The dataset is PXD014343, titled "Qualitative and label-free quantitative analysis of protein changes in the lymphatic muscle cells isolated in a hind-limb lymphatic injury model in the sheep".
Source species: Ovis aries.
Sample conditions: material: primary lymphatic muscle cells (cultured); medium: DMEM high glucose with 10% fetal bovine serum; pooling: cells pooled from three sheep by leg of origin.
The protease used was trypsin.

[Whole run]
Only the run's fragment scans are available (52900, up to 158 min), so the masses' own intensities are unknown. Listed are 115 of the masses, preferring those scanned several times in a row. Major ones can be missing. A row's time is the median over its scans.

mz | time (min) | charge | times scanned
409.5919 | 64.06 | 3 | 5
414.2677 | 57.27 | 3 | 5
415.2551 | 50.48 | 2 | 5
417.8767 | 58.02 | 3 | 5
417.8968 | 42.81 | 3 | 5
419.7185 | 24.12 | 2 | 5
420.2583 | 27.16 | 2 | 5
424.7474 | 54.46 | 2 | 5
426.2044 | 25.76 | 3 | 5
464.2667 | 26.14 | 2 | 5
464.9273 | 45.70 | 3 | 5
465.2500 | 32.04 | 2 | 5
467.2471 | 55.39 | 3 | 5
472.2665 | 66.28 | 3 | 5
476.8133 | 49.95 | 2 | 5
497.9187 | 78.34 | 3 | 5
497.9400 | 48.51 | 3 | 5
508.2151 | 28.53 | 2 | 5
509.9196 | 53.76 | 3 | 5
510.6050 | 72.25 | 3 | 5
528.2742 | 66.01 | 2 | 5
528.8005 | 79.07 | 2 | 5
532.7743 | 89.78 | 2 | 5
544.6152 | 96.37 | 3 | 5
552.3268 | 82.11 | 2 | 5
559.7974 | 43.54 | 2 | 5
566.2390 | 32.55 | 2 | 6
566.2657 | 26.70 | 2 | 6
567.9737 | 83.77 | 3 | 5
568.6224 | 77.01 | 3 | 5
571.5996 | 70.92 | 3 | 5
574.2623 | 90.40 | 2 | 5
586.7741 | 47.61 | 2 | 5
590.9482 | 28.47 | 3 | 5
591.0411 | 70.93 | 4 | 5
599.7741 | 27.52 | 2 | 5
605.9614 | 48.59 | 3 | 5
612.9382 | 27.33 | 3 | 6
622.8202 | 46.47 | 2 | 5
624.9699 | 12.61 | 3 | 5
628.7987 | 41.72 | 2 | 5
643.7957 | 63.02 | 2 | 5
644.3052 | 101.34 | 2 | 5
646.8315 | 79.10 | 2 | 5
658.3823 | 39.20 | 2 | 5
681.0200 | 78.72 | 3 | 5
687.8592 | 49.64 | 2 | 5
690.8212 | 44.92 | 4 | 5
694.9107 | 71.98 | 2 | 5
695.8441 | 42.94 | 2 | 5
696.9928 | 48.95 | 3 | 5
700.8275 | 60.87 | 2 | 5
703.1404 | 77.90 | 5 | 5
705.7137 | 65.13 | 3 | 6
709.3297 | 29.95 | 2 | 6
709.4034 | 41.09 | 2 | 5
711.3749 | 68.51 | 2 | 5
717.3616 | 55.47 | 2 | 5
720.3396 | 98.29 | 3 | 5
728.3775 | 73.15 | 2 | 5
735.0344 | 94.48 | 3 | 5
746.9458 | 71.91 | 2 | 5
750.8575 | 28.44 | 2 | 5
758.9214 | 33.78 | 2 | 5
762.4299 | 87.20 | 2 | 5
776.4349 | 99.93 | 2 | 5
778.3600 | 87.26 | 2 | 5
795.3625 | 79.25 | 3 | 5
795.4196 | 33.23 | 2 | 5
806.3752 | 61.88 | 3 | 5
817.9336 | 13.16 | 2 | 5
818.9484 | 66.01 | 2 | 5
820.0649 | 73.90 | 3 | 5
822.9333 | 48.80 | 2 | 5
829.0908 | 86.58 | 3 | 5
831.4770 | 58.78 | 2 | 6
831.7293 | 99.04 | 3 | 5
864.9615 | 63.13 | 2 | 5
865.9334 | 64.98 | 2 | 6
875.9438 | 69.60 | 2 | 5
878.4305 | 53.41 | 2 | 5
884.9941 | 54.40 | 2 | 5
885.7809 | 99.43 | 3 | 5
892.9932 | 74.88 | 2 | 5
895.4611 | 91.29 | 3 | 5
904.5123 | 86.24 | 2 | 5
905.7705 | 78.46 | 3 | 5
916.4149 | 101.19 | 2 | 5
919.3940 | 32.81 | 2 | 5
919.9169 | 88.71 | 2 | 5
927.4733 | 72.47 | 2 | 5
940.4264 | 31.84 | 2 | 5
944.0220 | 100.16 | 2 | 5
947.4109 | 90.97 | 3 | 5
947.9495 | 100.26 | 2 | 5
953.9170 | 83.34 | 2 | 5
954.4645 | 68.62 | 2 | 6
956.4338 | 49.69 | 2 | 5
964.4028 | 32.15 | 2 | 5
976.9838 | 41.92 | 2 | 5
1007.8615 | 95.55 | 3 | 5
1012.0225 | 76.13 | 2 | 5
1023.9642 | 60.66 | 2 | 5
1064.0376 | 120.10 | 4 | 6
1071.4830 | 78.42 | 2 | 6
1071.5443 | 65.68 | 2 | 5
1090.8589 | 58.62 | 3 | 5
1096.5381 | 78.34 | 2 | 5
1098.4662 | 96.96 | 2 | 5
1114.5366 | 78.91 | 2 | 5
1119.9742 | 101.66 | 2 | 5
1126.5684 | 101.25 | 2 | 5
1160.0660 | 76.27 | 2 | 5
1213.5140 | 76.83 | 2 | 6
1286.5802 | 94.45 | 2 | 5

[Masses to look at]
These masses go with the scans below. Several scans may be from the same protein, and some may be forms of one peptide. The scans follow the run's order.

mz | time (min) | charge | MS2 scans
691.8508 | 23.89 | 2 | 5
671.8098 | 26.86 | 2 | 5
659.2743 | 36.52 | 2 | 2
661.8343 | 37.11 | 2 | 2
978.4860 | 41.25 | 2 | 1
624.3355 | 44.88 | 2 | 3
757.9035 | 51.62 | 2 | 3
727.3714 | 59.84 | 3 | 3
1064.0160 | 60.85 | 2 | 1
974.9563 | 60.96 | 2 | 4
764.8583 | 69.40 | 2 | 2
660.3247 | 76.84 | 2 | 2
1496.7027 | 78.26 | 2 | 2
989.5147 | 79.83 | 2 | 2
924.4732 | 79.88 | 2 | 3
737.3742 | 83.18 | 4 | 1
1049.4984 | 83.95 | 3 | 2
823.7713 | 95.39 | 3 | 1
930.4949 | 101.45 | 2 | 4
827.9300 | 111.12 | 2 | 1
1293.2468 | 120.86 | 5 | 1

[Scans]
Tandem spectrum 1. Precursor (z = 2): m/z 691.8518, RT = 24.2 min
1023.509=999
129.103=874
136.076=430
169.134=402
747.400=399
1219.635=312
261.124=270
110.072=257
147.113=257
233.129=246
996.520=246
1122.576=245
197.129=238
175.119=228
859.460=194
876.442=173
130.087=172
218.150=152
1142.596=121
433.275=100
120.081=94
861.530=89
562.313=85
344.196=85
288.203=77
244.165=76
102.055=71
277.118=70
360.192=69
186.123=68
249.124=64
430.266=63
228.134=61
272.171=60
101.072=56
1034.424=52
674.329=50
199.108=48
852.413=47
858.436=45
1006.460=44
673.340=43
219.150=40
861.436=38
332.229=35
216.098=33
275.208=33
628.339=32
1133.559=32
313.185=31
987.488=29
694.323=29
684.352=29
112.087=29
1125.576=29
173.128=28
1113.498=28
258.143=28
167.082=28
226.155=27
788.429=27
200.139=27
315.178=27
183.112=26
Rank 1: YPVFEGQETGKK (prob. 0.99)
Source protein: Glycyl-tRNA synthetase 1 (GARS1, A0AC11BHR7)
Peak annotations: imm. Q at 101.072 | imm. E at 102.055 | imm. F at 120.081 | y1-H2O at 129.103 | y1-NH3 at 130.087 | imm. Y at 136.076 | y1 at 147.113 | int PV-CO at 169.134 | int GK at 186.123 | int PV at 197.129 | a2 at 233.129 | int FE-CO at 249.124 | b2 at 261.124 | y2 at 275.208 | int FE at 277.118 | y3 at 332.229 | int PVF at 344.196 | b3 at 360.192 | y4 at 433.275 | y7 at 747.400 | y8-H2O at 858.436 | y8 at 876.442 | y9 at 1023.509 | y10 at 1122.576 | y11 at 1219.635

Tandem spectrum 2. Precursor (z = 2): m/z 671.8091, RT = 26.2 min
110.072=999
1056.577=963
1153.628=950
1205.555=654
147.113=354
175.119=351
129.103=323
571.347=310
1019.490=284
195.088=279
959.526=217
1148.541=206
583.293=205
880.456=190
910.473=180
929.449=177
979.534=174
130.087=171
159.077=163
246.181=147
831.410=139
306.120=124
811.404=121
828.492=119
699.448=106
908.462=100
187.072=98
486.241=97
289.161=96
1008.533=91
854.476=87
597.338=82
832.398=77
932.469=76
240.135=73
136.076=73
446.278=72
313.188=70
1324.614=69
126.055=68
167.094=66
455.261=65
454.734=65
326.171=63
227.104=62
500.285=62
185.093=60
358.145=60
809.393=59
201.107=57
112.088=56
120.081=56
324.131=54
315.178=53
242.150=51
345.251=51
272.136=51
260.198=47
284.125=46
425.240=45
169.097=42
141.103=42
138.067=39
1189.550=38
Rank 1: HGESTWNLENR (prob. 0.99)
Source protein: Uncharacterized protein (PGAM1, A0AC11DUI6)
Peak annotations: imm. H at 110.072 | imm. R-NH3 at 112.088 | a2 at 167.094 | y1 at 175.119 | b2 at 195.088 | y2-NH3 at 272.136 | y2 at 289.161 | b3-H2O at 306.120 | b3 at 324.131 | y6 at 831.410 | y7 at 932.469 | y8 at 1019.490 | y9 at 1148.541 | y10 at 1205.555
Looks chimeric with: DAPPMEKPEVVK/2 at m/z 670.35, with y1 at 147.113 | b2 at 187.072 | y2 at 246.181 | b3 at 284.125 | y3 at 345.251 | y5 at 571.347 | y8 at 959.526 | y9 at 1056.577 | y10 at 1153.628

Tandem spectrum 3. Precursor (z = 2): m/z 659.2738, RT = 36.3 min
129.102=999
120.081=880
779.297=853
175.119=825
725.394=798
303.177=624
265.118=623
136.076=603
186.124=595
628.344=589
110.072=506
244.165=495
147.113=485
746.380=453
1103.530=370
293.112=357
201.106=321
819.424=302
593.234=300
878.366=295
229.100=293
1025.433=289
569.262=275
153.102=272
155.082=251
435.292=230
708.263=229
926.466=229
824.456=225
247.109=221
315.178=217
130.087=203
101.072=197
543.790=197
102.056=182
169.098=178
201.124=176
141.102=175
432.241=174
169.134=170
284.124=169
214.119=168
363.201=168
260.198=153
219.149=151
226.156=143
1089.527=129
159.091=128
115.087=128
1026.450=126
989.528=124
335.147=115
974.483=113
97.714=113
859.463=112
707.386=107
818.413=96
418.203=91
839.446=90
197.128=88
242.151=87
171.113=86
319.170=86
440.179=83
Rank 1: EYFVADEEC(cam)R (prob. 0.99)
Source protein: procollagen-proline 3-dioxygenase (JEQ12_000215, A0A6P3TIG0)
Peak annotations: a1 at 102.056 | imm. F at 120.081 | imm. Y at 136.076 | y1 at 175.119 | a2 at 265.118 | b2 at 293.112 | y2 at 335.147 | b3 at 440.179 | y4 at 593.234 | y5 at 708.263 | y6 at 779.297 | y7 at 878.366 | y8 at 1025.433

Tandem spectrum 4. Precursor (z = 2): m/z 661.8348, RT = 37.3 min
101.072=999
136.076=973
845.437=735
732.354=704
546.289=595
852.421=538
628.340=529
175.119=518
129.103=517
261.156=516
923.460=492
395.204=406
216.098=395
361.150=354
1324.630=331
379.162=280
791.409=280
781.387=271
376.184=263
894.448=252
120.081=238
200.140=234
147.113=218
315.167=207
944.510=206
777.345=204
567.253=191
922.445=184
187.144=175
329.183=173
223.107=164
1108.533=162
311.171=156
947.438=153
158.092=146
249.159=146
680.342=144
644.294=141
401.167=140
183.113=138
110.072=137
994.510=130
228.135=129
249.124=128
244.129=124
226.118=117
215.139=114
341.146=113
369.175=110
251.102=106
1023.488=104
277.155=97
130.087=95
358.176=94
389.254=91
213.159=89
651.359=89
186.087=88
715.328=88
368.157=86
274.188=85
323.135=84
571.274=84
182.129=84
Rank 1: LTNAAATLGDGYR (prob. 0.90)
Source protein: procollagen-proline 3-dioxygenase (JEQ12_000215, A0A6P3TIG0)
Peak annotations: imm. Y at 136.076 | y1-NH3 at 158.092 | y1 at 175.119 | a2 at 187.144 | b2 at 215.139 | int AAT-H2O at 226.118 | int AAT at 244.129 | b3-H2O at 311.171 | int AAAT at 315.167 | b3 at 329.183 | int TNAA at 358.176 | y3 at 395.204 | y5 at 567.253 | y6 at 680.342 | y7 at 781.387 | y8 at 852.421 | y9 at 923.460 | y10 at 994.510 | y11 at 1108.533

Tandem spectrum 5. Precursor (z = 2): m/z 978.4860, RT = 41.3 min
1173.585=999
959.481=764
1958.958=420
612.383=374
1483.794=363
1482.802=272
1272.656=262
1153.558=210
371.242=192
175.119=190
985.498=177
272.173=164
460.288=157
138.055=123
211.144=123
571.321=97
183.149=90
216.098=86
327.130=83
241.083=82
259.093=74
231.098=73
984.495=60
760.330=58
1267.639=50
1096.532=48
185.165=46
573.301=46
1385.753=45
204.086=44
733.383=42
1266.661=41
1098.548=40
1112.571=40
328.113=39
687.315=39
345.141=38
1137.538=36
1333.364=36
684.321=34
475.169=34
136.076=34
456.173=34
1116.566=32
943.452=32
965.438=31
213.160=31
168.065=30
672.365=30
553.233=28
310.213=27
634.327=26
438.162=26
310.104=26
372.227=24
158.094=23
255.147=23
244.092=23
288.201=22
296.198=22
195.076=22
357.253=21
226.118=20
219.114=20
Rank 1: EESQPLVGQQSTVSDVPR (prob. 0.99)
Source protein: Fibronectin (JEQ12_009821, A0A6P3E1Q0)
Peak annotations: y1-NH3 at 158.094 | y1 at 175.119 | int PL-CO at 183.149 | int LV-CO at 185.165 | int PL at 211.144 | int LV at 213.160 | int SQ at 216.098 | int QP at 226.118 | a2 at 231.098 | b2-H2O at 241.083 | y2-NH3 at 255.147 | b2 at 259.093 | y2 at 272.173 | int PLV at 310.213 | int ESQ-H2O at 327.130 | b3-H2O at 328.113 | int ESQ at 345.141 | y3 at 371.242 | b4-H2O at 456.173 | y5 at 573.301 | y6 at 672.365 | b6 at 684.321 | y14-NH3 2+ at 733.383 | b10 at 1096.532 | y10-H2O at 1098.548 | y10 at 1116.566 | y11 at 1173.585 | y12 at 1272.656 | y13 at 1385.753 | y14 at 1482.802 | y14 M+1 at 1483.794

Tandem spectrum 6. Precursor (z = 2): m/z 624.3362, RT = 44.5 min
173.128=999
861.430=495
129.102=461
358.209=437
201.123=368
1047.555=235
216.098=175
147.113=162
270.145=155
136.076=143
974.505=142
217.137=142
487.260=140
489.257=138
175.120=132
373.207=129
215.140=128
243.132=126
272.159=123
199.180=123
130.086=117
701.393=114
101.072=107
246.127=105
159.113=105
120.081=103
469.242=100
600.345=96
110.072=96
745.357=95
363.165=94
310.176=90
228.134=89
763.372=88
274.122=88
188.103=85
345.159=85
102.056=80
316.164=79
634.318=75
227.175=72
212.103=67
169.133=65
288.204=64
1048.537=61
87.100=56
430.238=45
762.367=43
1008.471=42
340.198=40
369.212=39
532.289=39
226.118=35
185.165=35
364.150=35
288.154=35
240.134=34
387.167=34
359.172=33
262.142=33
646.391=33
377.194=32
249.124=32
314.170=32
Rank 1: TVSVVQFEPNK (prob. 0.99)
Source protein: Glycyl-tRNA synthetase 1 (GARS1, A0AC11BHR7)
Peak annotations: imm. Q at 101.072 | imm. E at 102.056 | imm. F at 120.081 | y1-H2O at 129.102 | y1-NH3 at 130.086 | y1 at 147.113 | a2 at 173.128 | b2 at 201.123 | int PN at 212.103 | int VQ at 228.134 | b3-H2O at 270.145 | b3 at 288.154 | y3-H2O at 340.198 | y3 at 358.209 | b4-H2O at 369.212 | y4-H2O at 469.242 | y4 at 487.260 | y5 at 634.318 | y6-NH3 at 745.357 | y6 at 762.367 | y7 at 861.430 | y9 at 1047.555

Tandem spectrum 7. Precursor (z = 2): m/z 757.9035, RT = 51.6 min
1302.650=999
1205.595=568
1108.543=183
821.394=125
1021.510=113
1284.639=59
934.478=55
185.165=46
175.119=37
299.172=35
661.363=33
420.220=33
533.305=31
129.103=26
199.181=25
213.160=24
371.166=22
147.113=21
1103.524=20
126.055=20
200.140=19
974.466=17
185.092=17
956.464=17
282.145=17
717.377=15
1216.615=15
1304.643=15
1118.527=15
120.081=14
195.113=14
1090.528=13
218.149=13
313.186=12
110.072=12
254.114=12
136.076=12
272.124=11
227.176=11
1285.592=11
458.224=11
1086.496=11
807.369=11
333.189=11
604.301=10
Rank 1: VLPPSSLC(cam)QLSSAR (prob. 0.99)
Source protein: Uncharacterized protein (PTTG1IP, A0AC11DD39)
Peak annotations: y1 at 175.119 | int PS at 185.092 | a2 at 185.165 | int PP at 195.113 | b2 at 213.160 | int PSS-H2O at 254.114 | int PSS at 272.124 | int PPS at 282.145 | y3 at 333.189 | y4 at 420.220 | y5 at 533.305 | y6 at 661.363 | y7 at 821.394 | y8 at 934.478 | y9 at 1021.510 | y10-H2O at 1090.528 | y10 at 1108.543 | y11 at 1205.595 | y12-H2O at 1284.639 | y12 at 1302.650
Looks chimeric with: IGQLEEQLEQEAK/2 at m/z 757.89, with y1 at 147.113 | y2 at 218.149 | b3 at 299.172 | y6 at 717.377 | y9 at 1103.524 | y10 at 1216.615

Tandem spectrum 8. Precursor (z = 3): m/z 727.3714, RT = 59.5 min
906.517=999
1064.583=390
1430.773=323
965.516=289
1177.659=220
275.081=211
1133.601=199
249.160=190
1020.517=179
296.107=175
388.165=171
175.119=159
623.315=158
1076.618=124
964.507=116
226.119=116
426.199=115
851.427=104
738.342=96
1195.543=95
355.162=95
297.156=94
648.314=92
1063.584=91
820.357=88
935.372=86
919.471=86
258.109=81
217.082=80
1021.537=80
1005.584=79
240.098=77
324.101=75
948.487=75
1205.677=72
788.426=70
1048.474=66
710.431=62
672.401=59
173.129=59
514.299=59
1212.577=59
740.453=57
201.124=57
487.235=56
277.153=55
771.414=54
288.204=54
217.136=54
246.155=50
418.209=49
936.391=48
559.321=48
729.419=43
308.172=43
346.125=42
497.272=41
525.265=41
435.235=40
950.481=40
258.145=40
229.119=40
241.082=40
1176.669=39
Rank 1: LYSEEQPQEAVPHLEAALR (prob. 0.99)
Source protein: procollagen-proline 3-dioxygenase (JEQ12_000215, A0A6P3TIG0)
Peak annotations: y1 at 175.119 | a2 at 249.160 | b2 at 277.153 | y2 at 288.204 | int SEE at 346.125 | int EQP at 355.162 | int PQEA at 426.199 | int PQEAV at 525.265 | y5 at 559.321 | y6 at 672.401 | y14-NH3 2+ at 771.414 | y8 at 906.517 | y9 at 1005.584 | y10 at 1076.618 | y11 at 1205.677 | y13 at 1430.773

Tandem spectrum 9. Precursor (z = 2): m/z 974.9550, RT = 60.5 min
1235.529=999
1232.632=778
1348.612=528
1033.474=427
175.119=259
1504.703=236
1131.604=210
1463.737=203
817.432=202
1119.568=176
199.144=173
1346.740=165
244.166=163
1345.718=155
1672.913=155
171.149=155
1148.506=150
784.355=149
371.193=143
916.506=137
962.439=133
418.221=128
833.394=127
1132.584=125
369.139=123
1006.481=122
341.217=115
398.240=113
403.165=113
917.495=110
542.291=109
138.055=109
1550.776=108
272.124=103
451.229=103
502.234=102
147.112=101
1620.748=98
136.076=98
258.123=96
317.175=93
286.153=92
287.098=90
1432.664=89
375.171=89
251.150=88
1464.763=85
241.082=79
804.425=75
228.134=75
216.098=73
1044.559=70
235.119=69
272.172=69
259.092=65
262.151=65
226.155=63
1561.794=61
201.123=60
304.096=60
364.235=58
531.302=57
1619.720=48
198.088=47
Rank 1: VVMDGVISDAEC(cam)QELQR (prob. 0.99)
Source protein: procollagen-proline 3-dioxygenase (JEQ12_000215, A0A6P3TIG0)
Peak annotations: a2 at 171.149 | y1 at 175.119 | b2 at 199.144 | int DGV at 272.124 | y2-NH3 at 286.153 | int MDG at 304.096 | int QEL at 371.193 | int VMDG at 403.165 | b5 at 502.234 | y6 at 833.394 | y7 at 962.439 | y8 at 1033.474 | y9 at 1148.506 | y10 at 1235.529 | y11 at 1348.612 | y13 at 1504.703 | y14 at 1619.720

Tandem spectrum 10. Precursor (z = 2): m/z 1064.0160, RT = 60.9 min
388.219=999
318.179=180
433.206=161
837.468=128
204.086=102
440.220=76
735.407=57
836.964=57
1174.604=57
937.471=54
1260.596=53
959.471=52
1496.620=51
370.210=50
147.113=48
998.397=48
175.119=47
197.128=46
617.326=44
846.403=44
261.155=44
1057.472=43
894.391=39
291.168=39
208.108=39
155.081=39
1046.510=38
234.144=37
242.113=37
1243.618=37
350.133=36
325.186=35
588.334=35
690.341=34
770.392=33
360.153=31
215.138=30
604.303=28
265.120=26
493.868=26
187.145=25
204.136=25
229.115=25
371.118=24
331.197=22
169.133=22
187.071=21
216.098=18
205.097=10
Rank 1: ITYGETGGSSPVQDFTVPGSK (prob. 0.90)
Source protein: Fibronectin (JEQ12_009821, A0A6P3E1Q0)
Peak annotations: y1 at 147.113 | int PG at 155.081 | int GE at 187.071 | a2 at 187.145 | b2-H2O at 197.128 | b2 at 215.138 | int TGG at 216.098 | y2 at 234.144 | int PGS at 242.113 | int TY at 265.120 | y3 at 291.168 | int PVQ at 325.186 | int YGE at 350.133 | y4-H2O at 370.210 | y4 at 388.219 | y6 at 588.334 | y7 at 735.407 | y11 at 1174.604 | y12-H2O at 1243.618 | b13-NH3 at 1260.596

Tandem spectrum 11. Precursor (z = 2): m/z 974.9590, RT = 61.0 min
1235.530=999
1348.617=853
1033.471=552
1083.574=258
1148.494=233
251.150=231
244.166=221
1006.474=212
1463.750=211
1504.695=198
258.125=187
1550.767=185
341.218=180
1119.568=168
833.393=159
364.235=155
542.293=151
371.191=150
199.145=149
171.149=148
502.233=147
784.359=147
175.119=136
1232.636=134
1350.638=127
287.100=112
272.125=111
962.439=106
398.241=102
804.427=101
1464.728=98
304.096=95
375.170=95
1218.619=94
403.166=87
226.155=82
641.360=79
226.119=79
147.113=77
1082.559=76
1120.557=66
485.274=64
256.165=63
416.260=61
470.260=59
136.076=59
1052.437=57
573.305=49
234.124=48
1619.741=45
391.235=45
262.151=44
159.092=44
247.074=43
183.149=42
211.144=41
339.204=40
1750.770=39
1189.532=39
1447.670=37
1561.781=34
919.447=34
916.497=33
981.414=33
The same precursor as scan 9. The peaks in common include that scan's y6, y7, y8, y9, y10, y11, y13 and y14.
Rank 1: VVMDGVISDAEC(cam)QELQR (prob. 0.99)
Source protein: procollagen-proline 3-dioxygenase (JEQ12_000215, A0A6P3TIG0)
Peak annotations: a2 at 171.149 | y1 at 175.119 | b2 at 199.145 | int MD at 247.074 | int DGV at 272.125 | int MDG at 304.096 | int QEL at 371.191 | int VMDG at 403.166 | y3 at 416.260 | b5 at 502.233 | y6 at 833.393 | y7 at 962.439 | y8 at 1033.471 | y9 at 1148.494 | y10 at 1235.530 | y11 at 1348.617 | y12 at 1447.670 | y13 at 1504.695 | y14 at 1619.741 | y15 at 1750.770

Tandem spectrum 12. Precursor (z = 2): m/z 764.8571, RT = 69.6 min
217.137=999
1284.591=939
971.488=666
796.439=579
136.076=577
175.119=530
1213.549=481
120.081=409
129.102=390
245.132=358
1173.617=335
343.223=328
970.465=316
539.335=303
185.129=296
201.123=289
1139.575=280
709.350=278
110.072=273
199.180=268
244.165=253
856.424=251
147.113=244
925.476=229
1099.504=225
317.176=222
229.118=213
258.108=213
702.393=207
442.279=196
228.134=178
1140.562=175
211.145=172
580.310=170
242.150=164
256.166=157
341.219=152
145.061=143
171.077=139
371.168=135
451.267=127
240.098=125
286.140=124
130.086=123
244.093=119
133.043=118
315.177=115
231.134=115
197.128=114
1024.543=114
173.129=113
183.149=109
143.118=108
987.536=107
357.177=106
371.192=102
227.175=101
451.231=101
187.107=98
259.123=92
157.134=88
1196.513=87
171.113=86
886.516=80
Rank 1: MLANENFEEYLR (prob. 0.99)
Source protein: Cytosolic fatty-acid binding proteins domain-containing protein (JEQ12_001763, A0A836DAD0)
Peak annotations: imm. F at 120.081 | imm. Y at 136.076 | y1 at 175.119 | a2 at 217.137 | b2 at 245.132 | y3 at 451.267 | y4 at 580.310 | y5 at 709.350 | y6 at 856.424 | y7 at 970.465 | y8 at 1099.504 | y9-NH3 at 1196.513 | y9 at 1213.549 | y10 at 1284.591

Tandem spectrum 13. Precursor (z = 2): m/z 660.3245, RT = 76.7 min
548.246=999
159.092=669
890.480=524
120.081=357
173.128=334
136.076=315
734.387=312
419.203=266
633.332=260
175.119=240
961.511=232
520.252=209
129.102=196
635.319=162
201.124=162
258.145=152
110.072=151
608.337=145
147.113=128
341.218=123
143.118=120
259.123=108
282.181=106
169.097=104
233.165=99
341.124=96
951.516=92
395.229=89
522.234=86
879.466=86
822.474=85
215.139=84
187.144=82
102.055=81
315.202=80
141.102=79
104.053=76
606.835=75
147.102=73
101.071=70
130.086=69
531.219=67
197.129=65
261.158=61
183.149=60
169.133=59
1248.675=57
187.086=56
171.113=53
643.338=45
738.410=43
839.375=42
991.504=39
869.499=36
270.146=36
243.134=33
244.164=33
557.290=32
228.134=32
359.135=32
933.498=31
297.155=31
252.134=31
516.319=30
Rank 1: GDWAGVVLSMER (prob. 0.99)
Source protein: procollagen-proline 3-dioxygenase (JEQ12_000215, A0A6P3TIG0)
Peak annotations: imm. E at 102.055 | imm. M at 104.053 | imm. W at 159.092 | y1 at 175.119 | int AGV at 228.134 | b3-H2O at 341.124 | b3 at 359.135 | y4 at 522.234 | y5 at 635.319 | y6 at 734.387 | y8 at 890.480 | y9 at 961.511

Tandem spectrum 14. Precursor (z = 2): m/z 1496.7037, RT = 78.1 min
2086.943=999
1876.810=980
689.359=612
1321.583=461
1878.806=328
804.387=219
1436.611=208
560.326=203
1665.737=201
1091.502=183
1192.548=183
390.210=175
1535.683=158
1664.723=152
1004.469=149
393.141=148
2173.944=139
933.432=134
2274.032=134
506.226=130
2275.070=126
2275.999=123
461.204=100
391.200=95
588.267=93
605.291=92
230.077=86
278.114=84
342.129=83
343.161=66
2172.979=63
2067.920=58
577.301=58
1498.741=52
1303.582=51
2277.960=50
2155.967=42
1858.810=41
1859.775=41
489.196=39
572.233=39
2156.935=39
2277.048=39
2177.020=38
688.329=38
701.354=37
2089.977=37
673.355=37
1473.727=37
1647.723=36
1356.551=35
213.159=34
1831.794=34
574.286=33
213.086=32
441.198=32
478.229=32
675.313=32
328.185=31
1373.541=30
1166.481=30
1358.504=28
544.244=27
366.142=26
Rank 1: VLDNYLTSPLPDEVDETSAEDEGISQR (prob. 0.99)
Source protein: Chloride intracellular channel protein (JEQ12_010493, A0A6P3ENU0)
Peak annotations: int PD at 213.086 | b2 at 213.159 | int DN at 230.077 | int NY at 278.114 | b3 at 328.185 | int PDE at 342.129 | int LDN at 343.161 | y3 at 390.210 | int NYL at 391.200 | int DNY at 393.141 | int PDEV at 441.198 | int LDNY at 506.226 | y5 at 560.326 | a5 at 577.301 | b5-NH3 at 588.267 | b5 at 605.291 | y6 at 689.359 | b6-NH3 at 701.354 | y7 at 804.387 | y8 at 933.432 | y9 at 1004.469 | y10 at 1091.502 | y11 at 1192.548 | y12-H2O at 1303.582 | y12 at 1321.583 | y13 at 1436.611 | y14 at 1535.683 | y15-NH3 at 1647.723 | y15 at 1664.723 | y15 M+1 at 1665.737 | y17-H2O at 1858.810 | y17-NH3 at 1859.775 | y17 at 1876.810 | y19 at 2086.943 | y20-H2O at 2155.967 | y20-NH3 at 2156.935 | y20 at 2173.944

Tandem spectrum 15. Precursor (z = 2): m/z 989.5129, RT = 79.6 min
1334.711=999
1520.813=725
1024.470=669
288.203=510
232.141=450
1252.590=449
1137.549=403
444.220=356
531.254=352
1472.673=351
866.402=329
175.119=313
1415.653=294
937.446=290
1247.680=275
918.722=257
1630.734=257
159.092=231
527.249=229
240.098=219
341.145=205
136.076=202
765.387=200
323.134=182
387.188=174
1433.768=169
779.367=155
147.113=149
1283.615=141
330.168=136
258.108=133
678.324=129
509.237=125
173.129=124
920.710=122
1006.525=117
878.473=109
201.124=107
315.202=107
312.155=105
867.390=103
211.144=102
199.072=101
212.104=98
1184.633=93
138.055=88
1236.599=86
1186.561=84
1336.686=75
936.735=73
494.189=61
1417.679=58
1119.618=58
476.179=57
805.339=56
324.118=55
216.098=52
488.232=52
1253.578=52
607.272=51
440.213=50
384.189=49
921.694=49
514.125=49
Rank 1: EQTVSVSGALQINTFDLR (prob. 0.99)
Source protein: Lysosomal associated membrane protein 2 (LAMP2, A0AC11CDY9)
Peak annotations: y1 at 175.119 | int SGA at 216.098 | b2-H2O at 240.098 | b2 at 258.108 | y2 at 288.203 | b3-H2O at 341.145 | b4-H2O at 440.213 | b5-H2O at 527.249 | y6 at 765.387 | y7 at 878.473 | y8 at 1006.525 | y9 at 1119.618 | y11 at 1247.680 | y12 at 1334.711 | y13 at 1433.768 | y14 at 1520.813

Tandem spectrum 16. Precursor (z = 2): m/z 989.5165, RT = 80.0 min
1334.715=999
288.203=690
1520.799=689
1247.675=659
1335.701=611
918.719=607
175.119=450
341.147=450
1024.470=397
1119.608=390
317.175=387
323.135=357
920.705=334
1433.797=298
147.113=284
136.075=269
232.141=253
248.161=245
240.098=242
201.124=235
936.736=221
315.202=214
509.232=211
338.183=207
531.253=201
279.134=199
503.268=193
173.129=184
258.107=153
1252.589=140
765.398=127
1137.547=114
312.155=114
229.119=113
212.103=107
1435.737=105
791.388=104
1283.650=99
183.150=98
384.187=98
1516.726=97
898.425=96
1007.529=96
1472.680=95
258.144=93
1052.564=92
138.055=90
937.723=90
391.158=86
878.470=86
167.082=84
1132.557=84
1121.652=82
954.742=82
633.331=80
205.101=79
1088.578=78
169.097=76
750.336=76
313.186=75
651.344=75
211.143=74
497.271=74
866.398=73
The same precursor as scan 15 and at about the same time. Shared peaks include that scan's y2, y6, y7, y9, y11, y12, y13 and y14.
Rank 1: EQTVSVSGALQINTFDLR (prob. 0.99)
Source protein: Lysosomal associated membrane protein 2 (LAMP2, A0AC11CDY9)
Peak annotations: y1 at 175.119 | b2-H2O at 240.098 | b2 at 258.107 | y2 at 288.203 | int ALQ at 313.186 | b3-H2O at 341.147 | y5-H2O at 633.331 | y5 at 651.344 | y6 at 765.398 | y7 at 878.470 | y9 at 1119.608 | y11 at 1247.675 | y12 at 1334.715 | y13 at 1433.797 | y14 at 1520.799

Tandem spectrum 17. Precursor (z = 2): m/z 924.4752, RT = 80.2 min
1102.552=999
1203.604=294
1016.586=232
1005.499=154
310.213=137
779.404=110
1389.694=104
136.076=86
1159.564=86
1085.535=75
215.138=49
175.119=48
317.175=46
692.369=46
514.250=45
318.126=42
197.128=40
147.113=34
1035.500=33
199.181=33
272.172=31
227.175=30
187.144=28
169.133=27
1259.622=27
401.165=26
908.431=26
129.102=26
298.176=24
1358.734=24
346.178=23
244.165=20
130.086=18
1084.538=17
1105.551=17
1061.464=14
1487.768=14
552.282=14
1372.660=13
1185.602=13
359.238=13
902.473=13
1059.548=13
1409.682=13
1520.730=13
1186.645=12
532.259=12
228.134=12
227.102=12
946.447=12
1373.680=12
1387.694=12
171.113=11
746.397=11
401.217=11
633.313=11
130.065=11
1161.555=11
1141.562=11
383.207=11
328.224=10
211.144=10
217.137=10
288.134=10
Rank 1: ITIMWTPPESPVTGYR (prob. 0.99)
Source protein: Fibronectin (JEQ12_009821, A0A6P3E1Q0)
Peak annotations: imm. Y at 136.076 | y1 at 175.119 | a2 at 187.144 | b2-H2O at 197.128 | b2 at 215.138 | int PE at 227.102 | int WT at 288.134 | int PVT at 298.176 | b3-H2O at 310.213 | int MW at 318.126 | b3 at 328.224 | int TIM at 346.178 | int TIMW at 532.259 | y6 at 692.369 | b6 at 746.397 | y7 at 779.404 | y8 at 908.431 | y9 at 1005.499 | y10-H2O at 1084.538 | y10-NH3 at 1085.535 | y10 at 1102.552 | y11-H2O at 1185.602 | y11 at 1203.604 | y12-NH3 at 1372.660 | y12 at 1389.694 | y13 at 1520.730

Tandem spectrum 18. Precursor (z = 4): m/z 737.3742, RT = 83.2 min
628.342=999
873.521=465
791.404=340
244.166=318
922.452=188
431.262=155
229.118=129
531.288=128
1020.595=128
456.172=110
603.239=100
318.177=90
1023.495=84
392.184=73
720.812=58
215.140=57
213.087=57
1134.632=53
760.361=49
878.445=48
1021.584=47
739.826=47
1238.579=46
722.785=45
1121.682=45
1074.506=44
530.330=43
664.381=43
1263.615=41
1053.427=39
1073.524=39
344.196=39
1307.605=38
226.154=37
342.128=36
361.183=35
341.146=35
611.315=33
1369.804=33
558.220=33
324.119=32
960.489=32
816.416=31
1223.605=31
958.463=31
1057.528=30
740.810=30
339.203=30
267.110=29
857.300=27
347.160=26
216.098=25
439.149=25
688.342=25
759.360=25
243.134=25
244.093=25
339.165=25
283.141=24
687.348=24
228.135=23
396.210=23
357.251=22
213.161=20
Rank 1: unknown

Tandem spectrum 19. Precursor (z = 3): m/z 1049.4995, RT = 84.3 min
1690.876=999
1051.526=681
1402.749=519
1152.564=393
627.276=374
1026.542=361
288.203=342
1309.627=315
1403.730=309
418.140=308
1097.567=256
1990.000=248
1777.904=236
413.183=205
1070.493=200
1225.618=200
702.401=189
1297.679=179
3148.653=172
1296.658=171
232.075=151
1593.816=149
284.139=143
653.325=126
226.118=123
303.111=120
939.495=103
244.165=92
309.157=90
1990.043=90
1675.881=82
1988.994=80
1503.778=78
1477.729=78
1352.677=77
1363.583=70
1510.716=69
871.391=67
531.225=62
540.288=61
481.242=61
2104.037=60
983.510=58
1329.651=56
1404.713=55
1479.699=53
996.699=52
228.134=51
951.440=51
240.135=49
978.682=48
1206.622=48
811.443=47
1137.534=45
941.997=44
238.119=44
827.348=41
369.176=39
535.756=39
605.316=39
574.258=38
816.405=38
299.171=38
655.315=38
Rank 1: C(cam)AADLPWEVDPDSPPSLAQASGASALHDLR (prob. 0.99)
Source protein: procollagen-proline 3-dioxygenase (JEQ12_000215, A0A6P3TIG0)
Peak annotations: b2 at 232.075 | y2 at 288.203 | b3 at 303.111 | int SPPS at 369.176 | int PWE at 413.183 | b4 at 418.140 | b5 at 531.225 | y4 at 540.288 | int PWEVD at 627.276 | y7 at 811.443 | y9 at 939.495 | y10 at 1026.542 | y11 at 1097.567 | y12 at 1225.618 | y13 at 1296.658 | y16 at 1593.816 | y17 at 1690.876 | y18 at 1777.904 | y20 at 1990.000

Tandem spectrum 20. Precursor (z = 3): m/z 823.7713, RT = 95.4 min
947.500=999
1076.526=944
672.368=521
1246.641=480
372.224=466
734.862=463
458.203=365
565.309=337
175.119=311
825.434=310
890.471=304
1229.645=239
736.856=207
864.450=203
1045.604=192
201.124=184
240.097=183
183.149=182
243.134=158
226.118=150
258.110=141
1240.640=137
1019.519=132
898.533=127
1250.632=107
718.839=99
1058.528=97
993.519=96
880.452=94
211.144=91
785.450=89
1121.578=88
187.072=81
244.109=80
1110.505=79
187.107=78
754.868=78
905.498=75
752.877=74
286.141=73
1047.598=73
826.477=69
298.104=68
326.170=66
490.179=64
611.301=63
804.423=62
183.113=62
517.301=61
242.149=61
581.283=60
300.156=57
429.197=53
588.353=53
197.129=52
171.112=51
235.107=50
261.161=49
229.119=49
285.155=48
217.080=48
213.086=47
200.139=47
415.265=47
Rank 1: GELETVLLGAEQPISQMTSLPQK (prob. 0.90)
Source protein: Prostaglandin I2 synthase (PTGIS, A0AC11CZU5)
Peak annotations: b2 at 187.072 | b3 at 300.156 | y3 at 372.224 | b4 at 429.197 | b6-H2O at 611.301 | y13-H2O 2+ at 734.862 | y7 at 804.423 | y16 2+ at 864.450 | y9 at 1019.519 | y11 at 1229.645 | b12 at 1240.640
Looks chimeric with: DETSGLFLLPLSEAR/2 at m/z 824.44, with y1 at 175.119 | b5 at 490.179 | y6 at 672.368 | y7 at 785.450 | y8 at 898.533 | y9 at 1045.604

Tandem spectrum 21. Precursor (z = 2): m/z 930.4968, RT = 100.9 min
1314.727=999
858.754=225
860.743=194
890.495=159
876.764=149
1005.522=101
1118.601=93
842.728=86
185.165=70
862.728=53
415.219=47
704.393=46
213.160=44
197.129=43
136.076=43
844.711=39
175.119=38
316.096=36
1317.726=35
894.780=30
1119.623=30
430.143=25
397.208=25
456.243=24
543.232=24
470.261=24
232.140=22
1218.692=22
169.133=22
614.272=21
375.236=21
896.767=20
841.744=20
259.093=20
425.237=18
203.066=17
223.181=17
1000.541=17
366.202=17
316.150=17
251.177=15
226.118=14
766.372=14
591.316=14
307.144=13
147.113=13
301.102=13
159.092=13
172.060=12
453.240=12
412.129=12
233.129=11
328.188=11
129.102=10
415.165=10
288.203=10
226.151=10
Rank 1: VLDSMPVLDSVLSESLR (prob. 0.99)
Source protein: Prostaglandin I2 synthase (PTGIS, A0AC11CZU5)
Peak annotations: int PV-CO at 169.133 | y1 at 175.119 | a2 at 185.165 | int PV at 197.129 | int DS at 203.066 | b2 at 213.160 | y2 at 288.203 | int LDS at 316.150 | b3 at 328.188 | y3 at 375.236 | b4-H2O at 397.208 | b4 at 415.219 | int PVLD at 425.237 | y6 at 704.393 | y8 at 890.495 | y9 at 1005.522 | y10 at 1118.601 | y12 at 1314.727

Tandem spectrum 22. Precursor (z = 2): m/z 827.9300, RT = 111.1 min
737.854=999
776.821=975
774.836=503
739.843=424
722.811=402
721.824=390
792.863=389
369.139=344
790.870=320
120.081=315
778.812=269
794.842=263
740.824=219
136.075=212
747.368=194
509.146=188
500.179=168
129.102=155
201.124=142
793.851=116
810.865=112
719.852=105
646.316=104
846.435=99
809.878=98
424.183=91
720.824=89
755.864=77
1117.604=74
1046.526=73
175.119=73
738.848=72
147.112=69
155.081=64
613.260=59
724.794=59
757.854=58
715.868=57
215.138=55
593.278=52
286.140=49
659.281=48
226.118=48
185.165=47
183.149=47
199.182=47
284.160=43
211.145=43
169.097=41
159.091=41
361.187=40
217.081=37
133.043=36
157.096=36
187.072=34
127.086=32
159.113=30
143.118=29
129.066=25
Rank 1: unknown

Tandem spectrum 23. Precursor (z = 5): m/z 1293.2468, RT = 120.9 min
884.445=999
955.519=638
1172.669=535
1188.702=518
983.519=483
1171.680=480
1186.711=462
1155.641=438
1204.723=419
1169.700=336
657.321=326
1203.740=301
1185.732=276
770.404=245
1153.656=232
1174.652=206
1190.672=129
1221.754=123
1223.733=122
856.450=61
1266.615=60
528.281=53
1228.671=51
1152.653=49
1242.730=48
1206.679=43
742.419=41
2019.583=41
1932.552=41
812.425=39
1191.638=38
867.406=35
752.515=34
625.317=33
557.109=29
Rank 1: no peptide assigned

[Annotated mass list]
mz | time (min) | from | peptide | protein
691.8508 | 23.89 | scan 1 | YPVFEGQETGKK | GARS1
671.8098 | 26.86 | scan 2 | HGESTWNLENR | PGAM1
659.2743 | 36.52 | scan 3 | EYFVADEEC(cam)R | procollagen-proline 3-dioxygenase (A0A6P3TIG0)
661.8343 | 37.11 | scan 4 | LTNAAATLGDGYR | procollagen-proline 3-dioxygenase (A0A6P3TIG0)
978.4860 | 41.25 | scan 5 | EESQPLVGQQSTVSDVPR | Fibronectin (A0A6P3E1Q0)
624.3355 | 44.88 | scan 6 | TVSVVQFEPNK | GARS1
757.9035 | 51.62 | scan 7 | VLPPSSLC(cam)QLSSAR | PTTG1IP
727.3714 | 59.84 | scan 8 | LYSEEQPQEAVPHLEAALR | procollagen-proline 3-dioxygenase (A0A6P3TIG0)
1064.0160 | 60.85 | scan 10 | ITYGETGGSSPVQDFTVPGSK | Fibronectin (A0A6P3E1Q0)
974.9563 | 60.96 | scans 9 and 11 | VVMDGVISDAEC(cam)QELQR | procollagen-proline 3-dioxygenase (A0A6P3TIG0)
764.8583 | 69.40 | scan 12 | MLANENFEEYLR | Cytosolic fatty-acid binding proteins domain-containing protein (A0A836DAD0)
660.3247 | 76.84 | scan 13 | GDWAGVVLSMER | procollagen-proline 3-dioxygenase (A0A6P3TIG0)
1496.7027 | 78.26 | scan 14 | VLDNYLTSPLPDEVDETSAEDEGISQR | Chloride intracellular channel protein (A0A6P3ENU0)
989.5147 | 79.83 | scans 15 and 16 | EQTVSVSGALQINTFDLR | LAMP2
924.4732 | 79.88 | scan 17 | ITIMWTPPESPVTGYR | Fibronectin (A0A6P3E1Q0)
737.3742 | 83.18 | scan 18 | unlabelled | -
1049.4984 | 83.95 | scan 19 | C(cam)AADLPWEVDPDSPPSLAQASGASALHDLR | procollagen-proline 3-dioxygenase (A0A6P3TIG0)
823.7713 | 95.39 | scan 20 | GELETVLLGAEQPISQMTSLPQK | PTGIS
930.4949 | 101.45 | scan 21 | VLDSMPVLDSVLSESLR | PTGIS
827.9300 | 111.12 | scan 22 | unlabelled | -
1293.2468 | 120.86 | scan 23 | unlabelled | -

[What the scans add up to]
- Scans 1 and 6: 2 peptides of Glycyl-tRNA synthetase 1 (GARS1, A0AC11BHR7). These scans cover residues 491-501 and 723-734 of its 739 residues.
- Scans 3, 4, 8, 9, 11, 13 and 19: 6 peptides of procollagen-proline 3-dioxygenase (JEQ12_000215, A0A6P3TIG0). These scans cover residues 49-60, 79-108, 215-243 and 472-501 of its 736 residues.
- Scans 5, 10 and 17: 3 peptides of Fibronectin (JEQ12_009821, A0A6P3E1Q0). These scans cover residues 924-939, 1436-1453 and 1481-1501 of its 2297 residues.
- Scans 20 and 21: 2 peptides of Prostaglandin I2 synthase (PTGIS, A0AC11CZU5). These scans cover residues 363-402 of its 552 residues.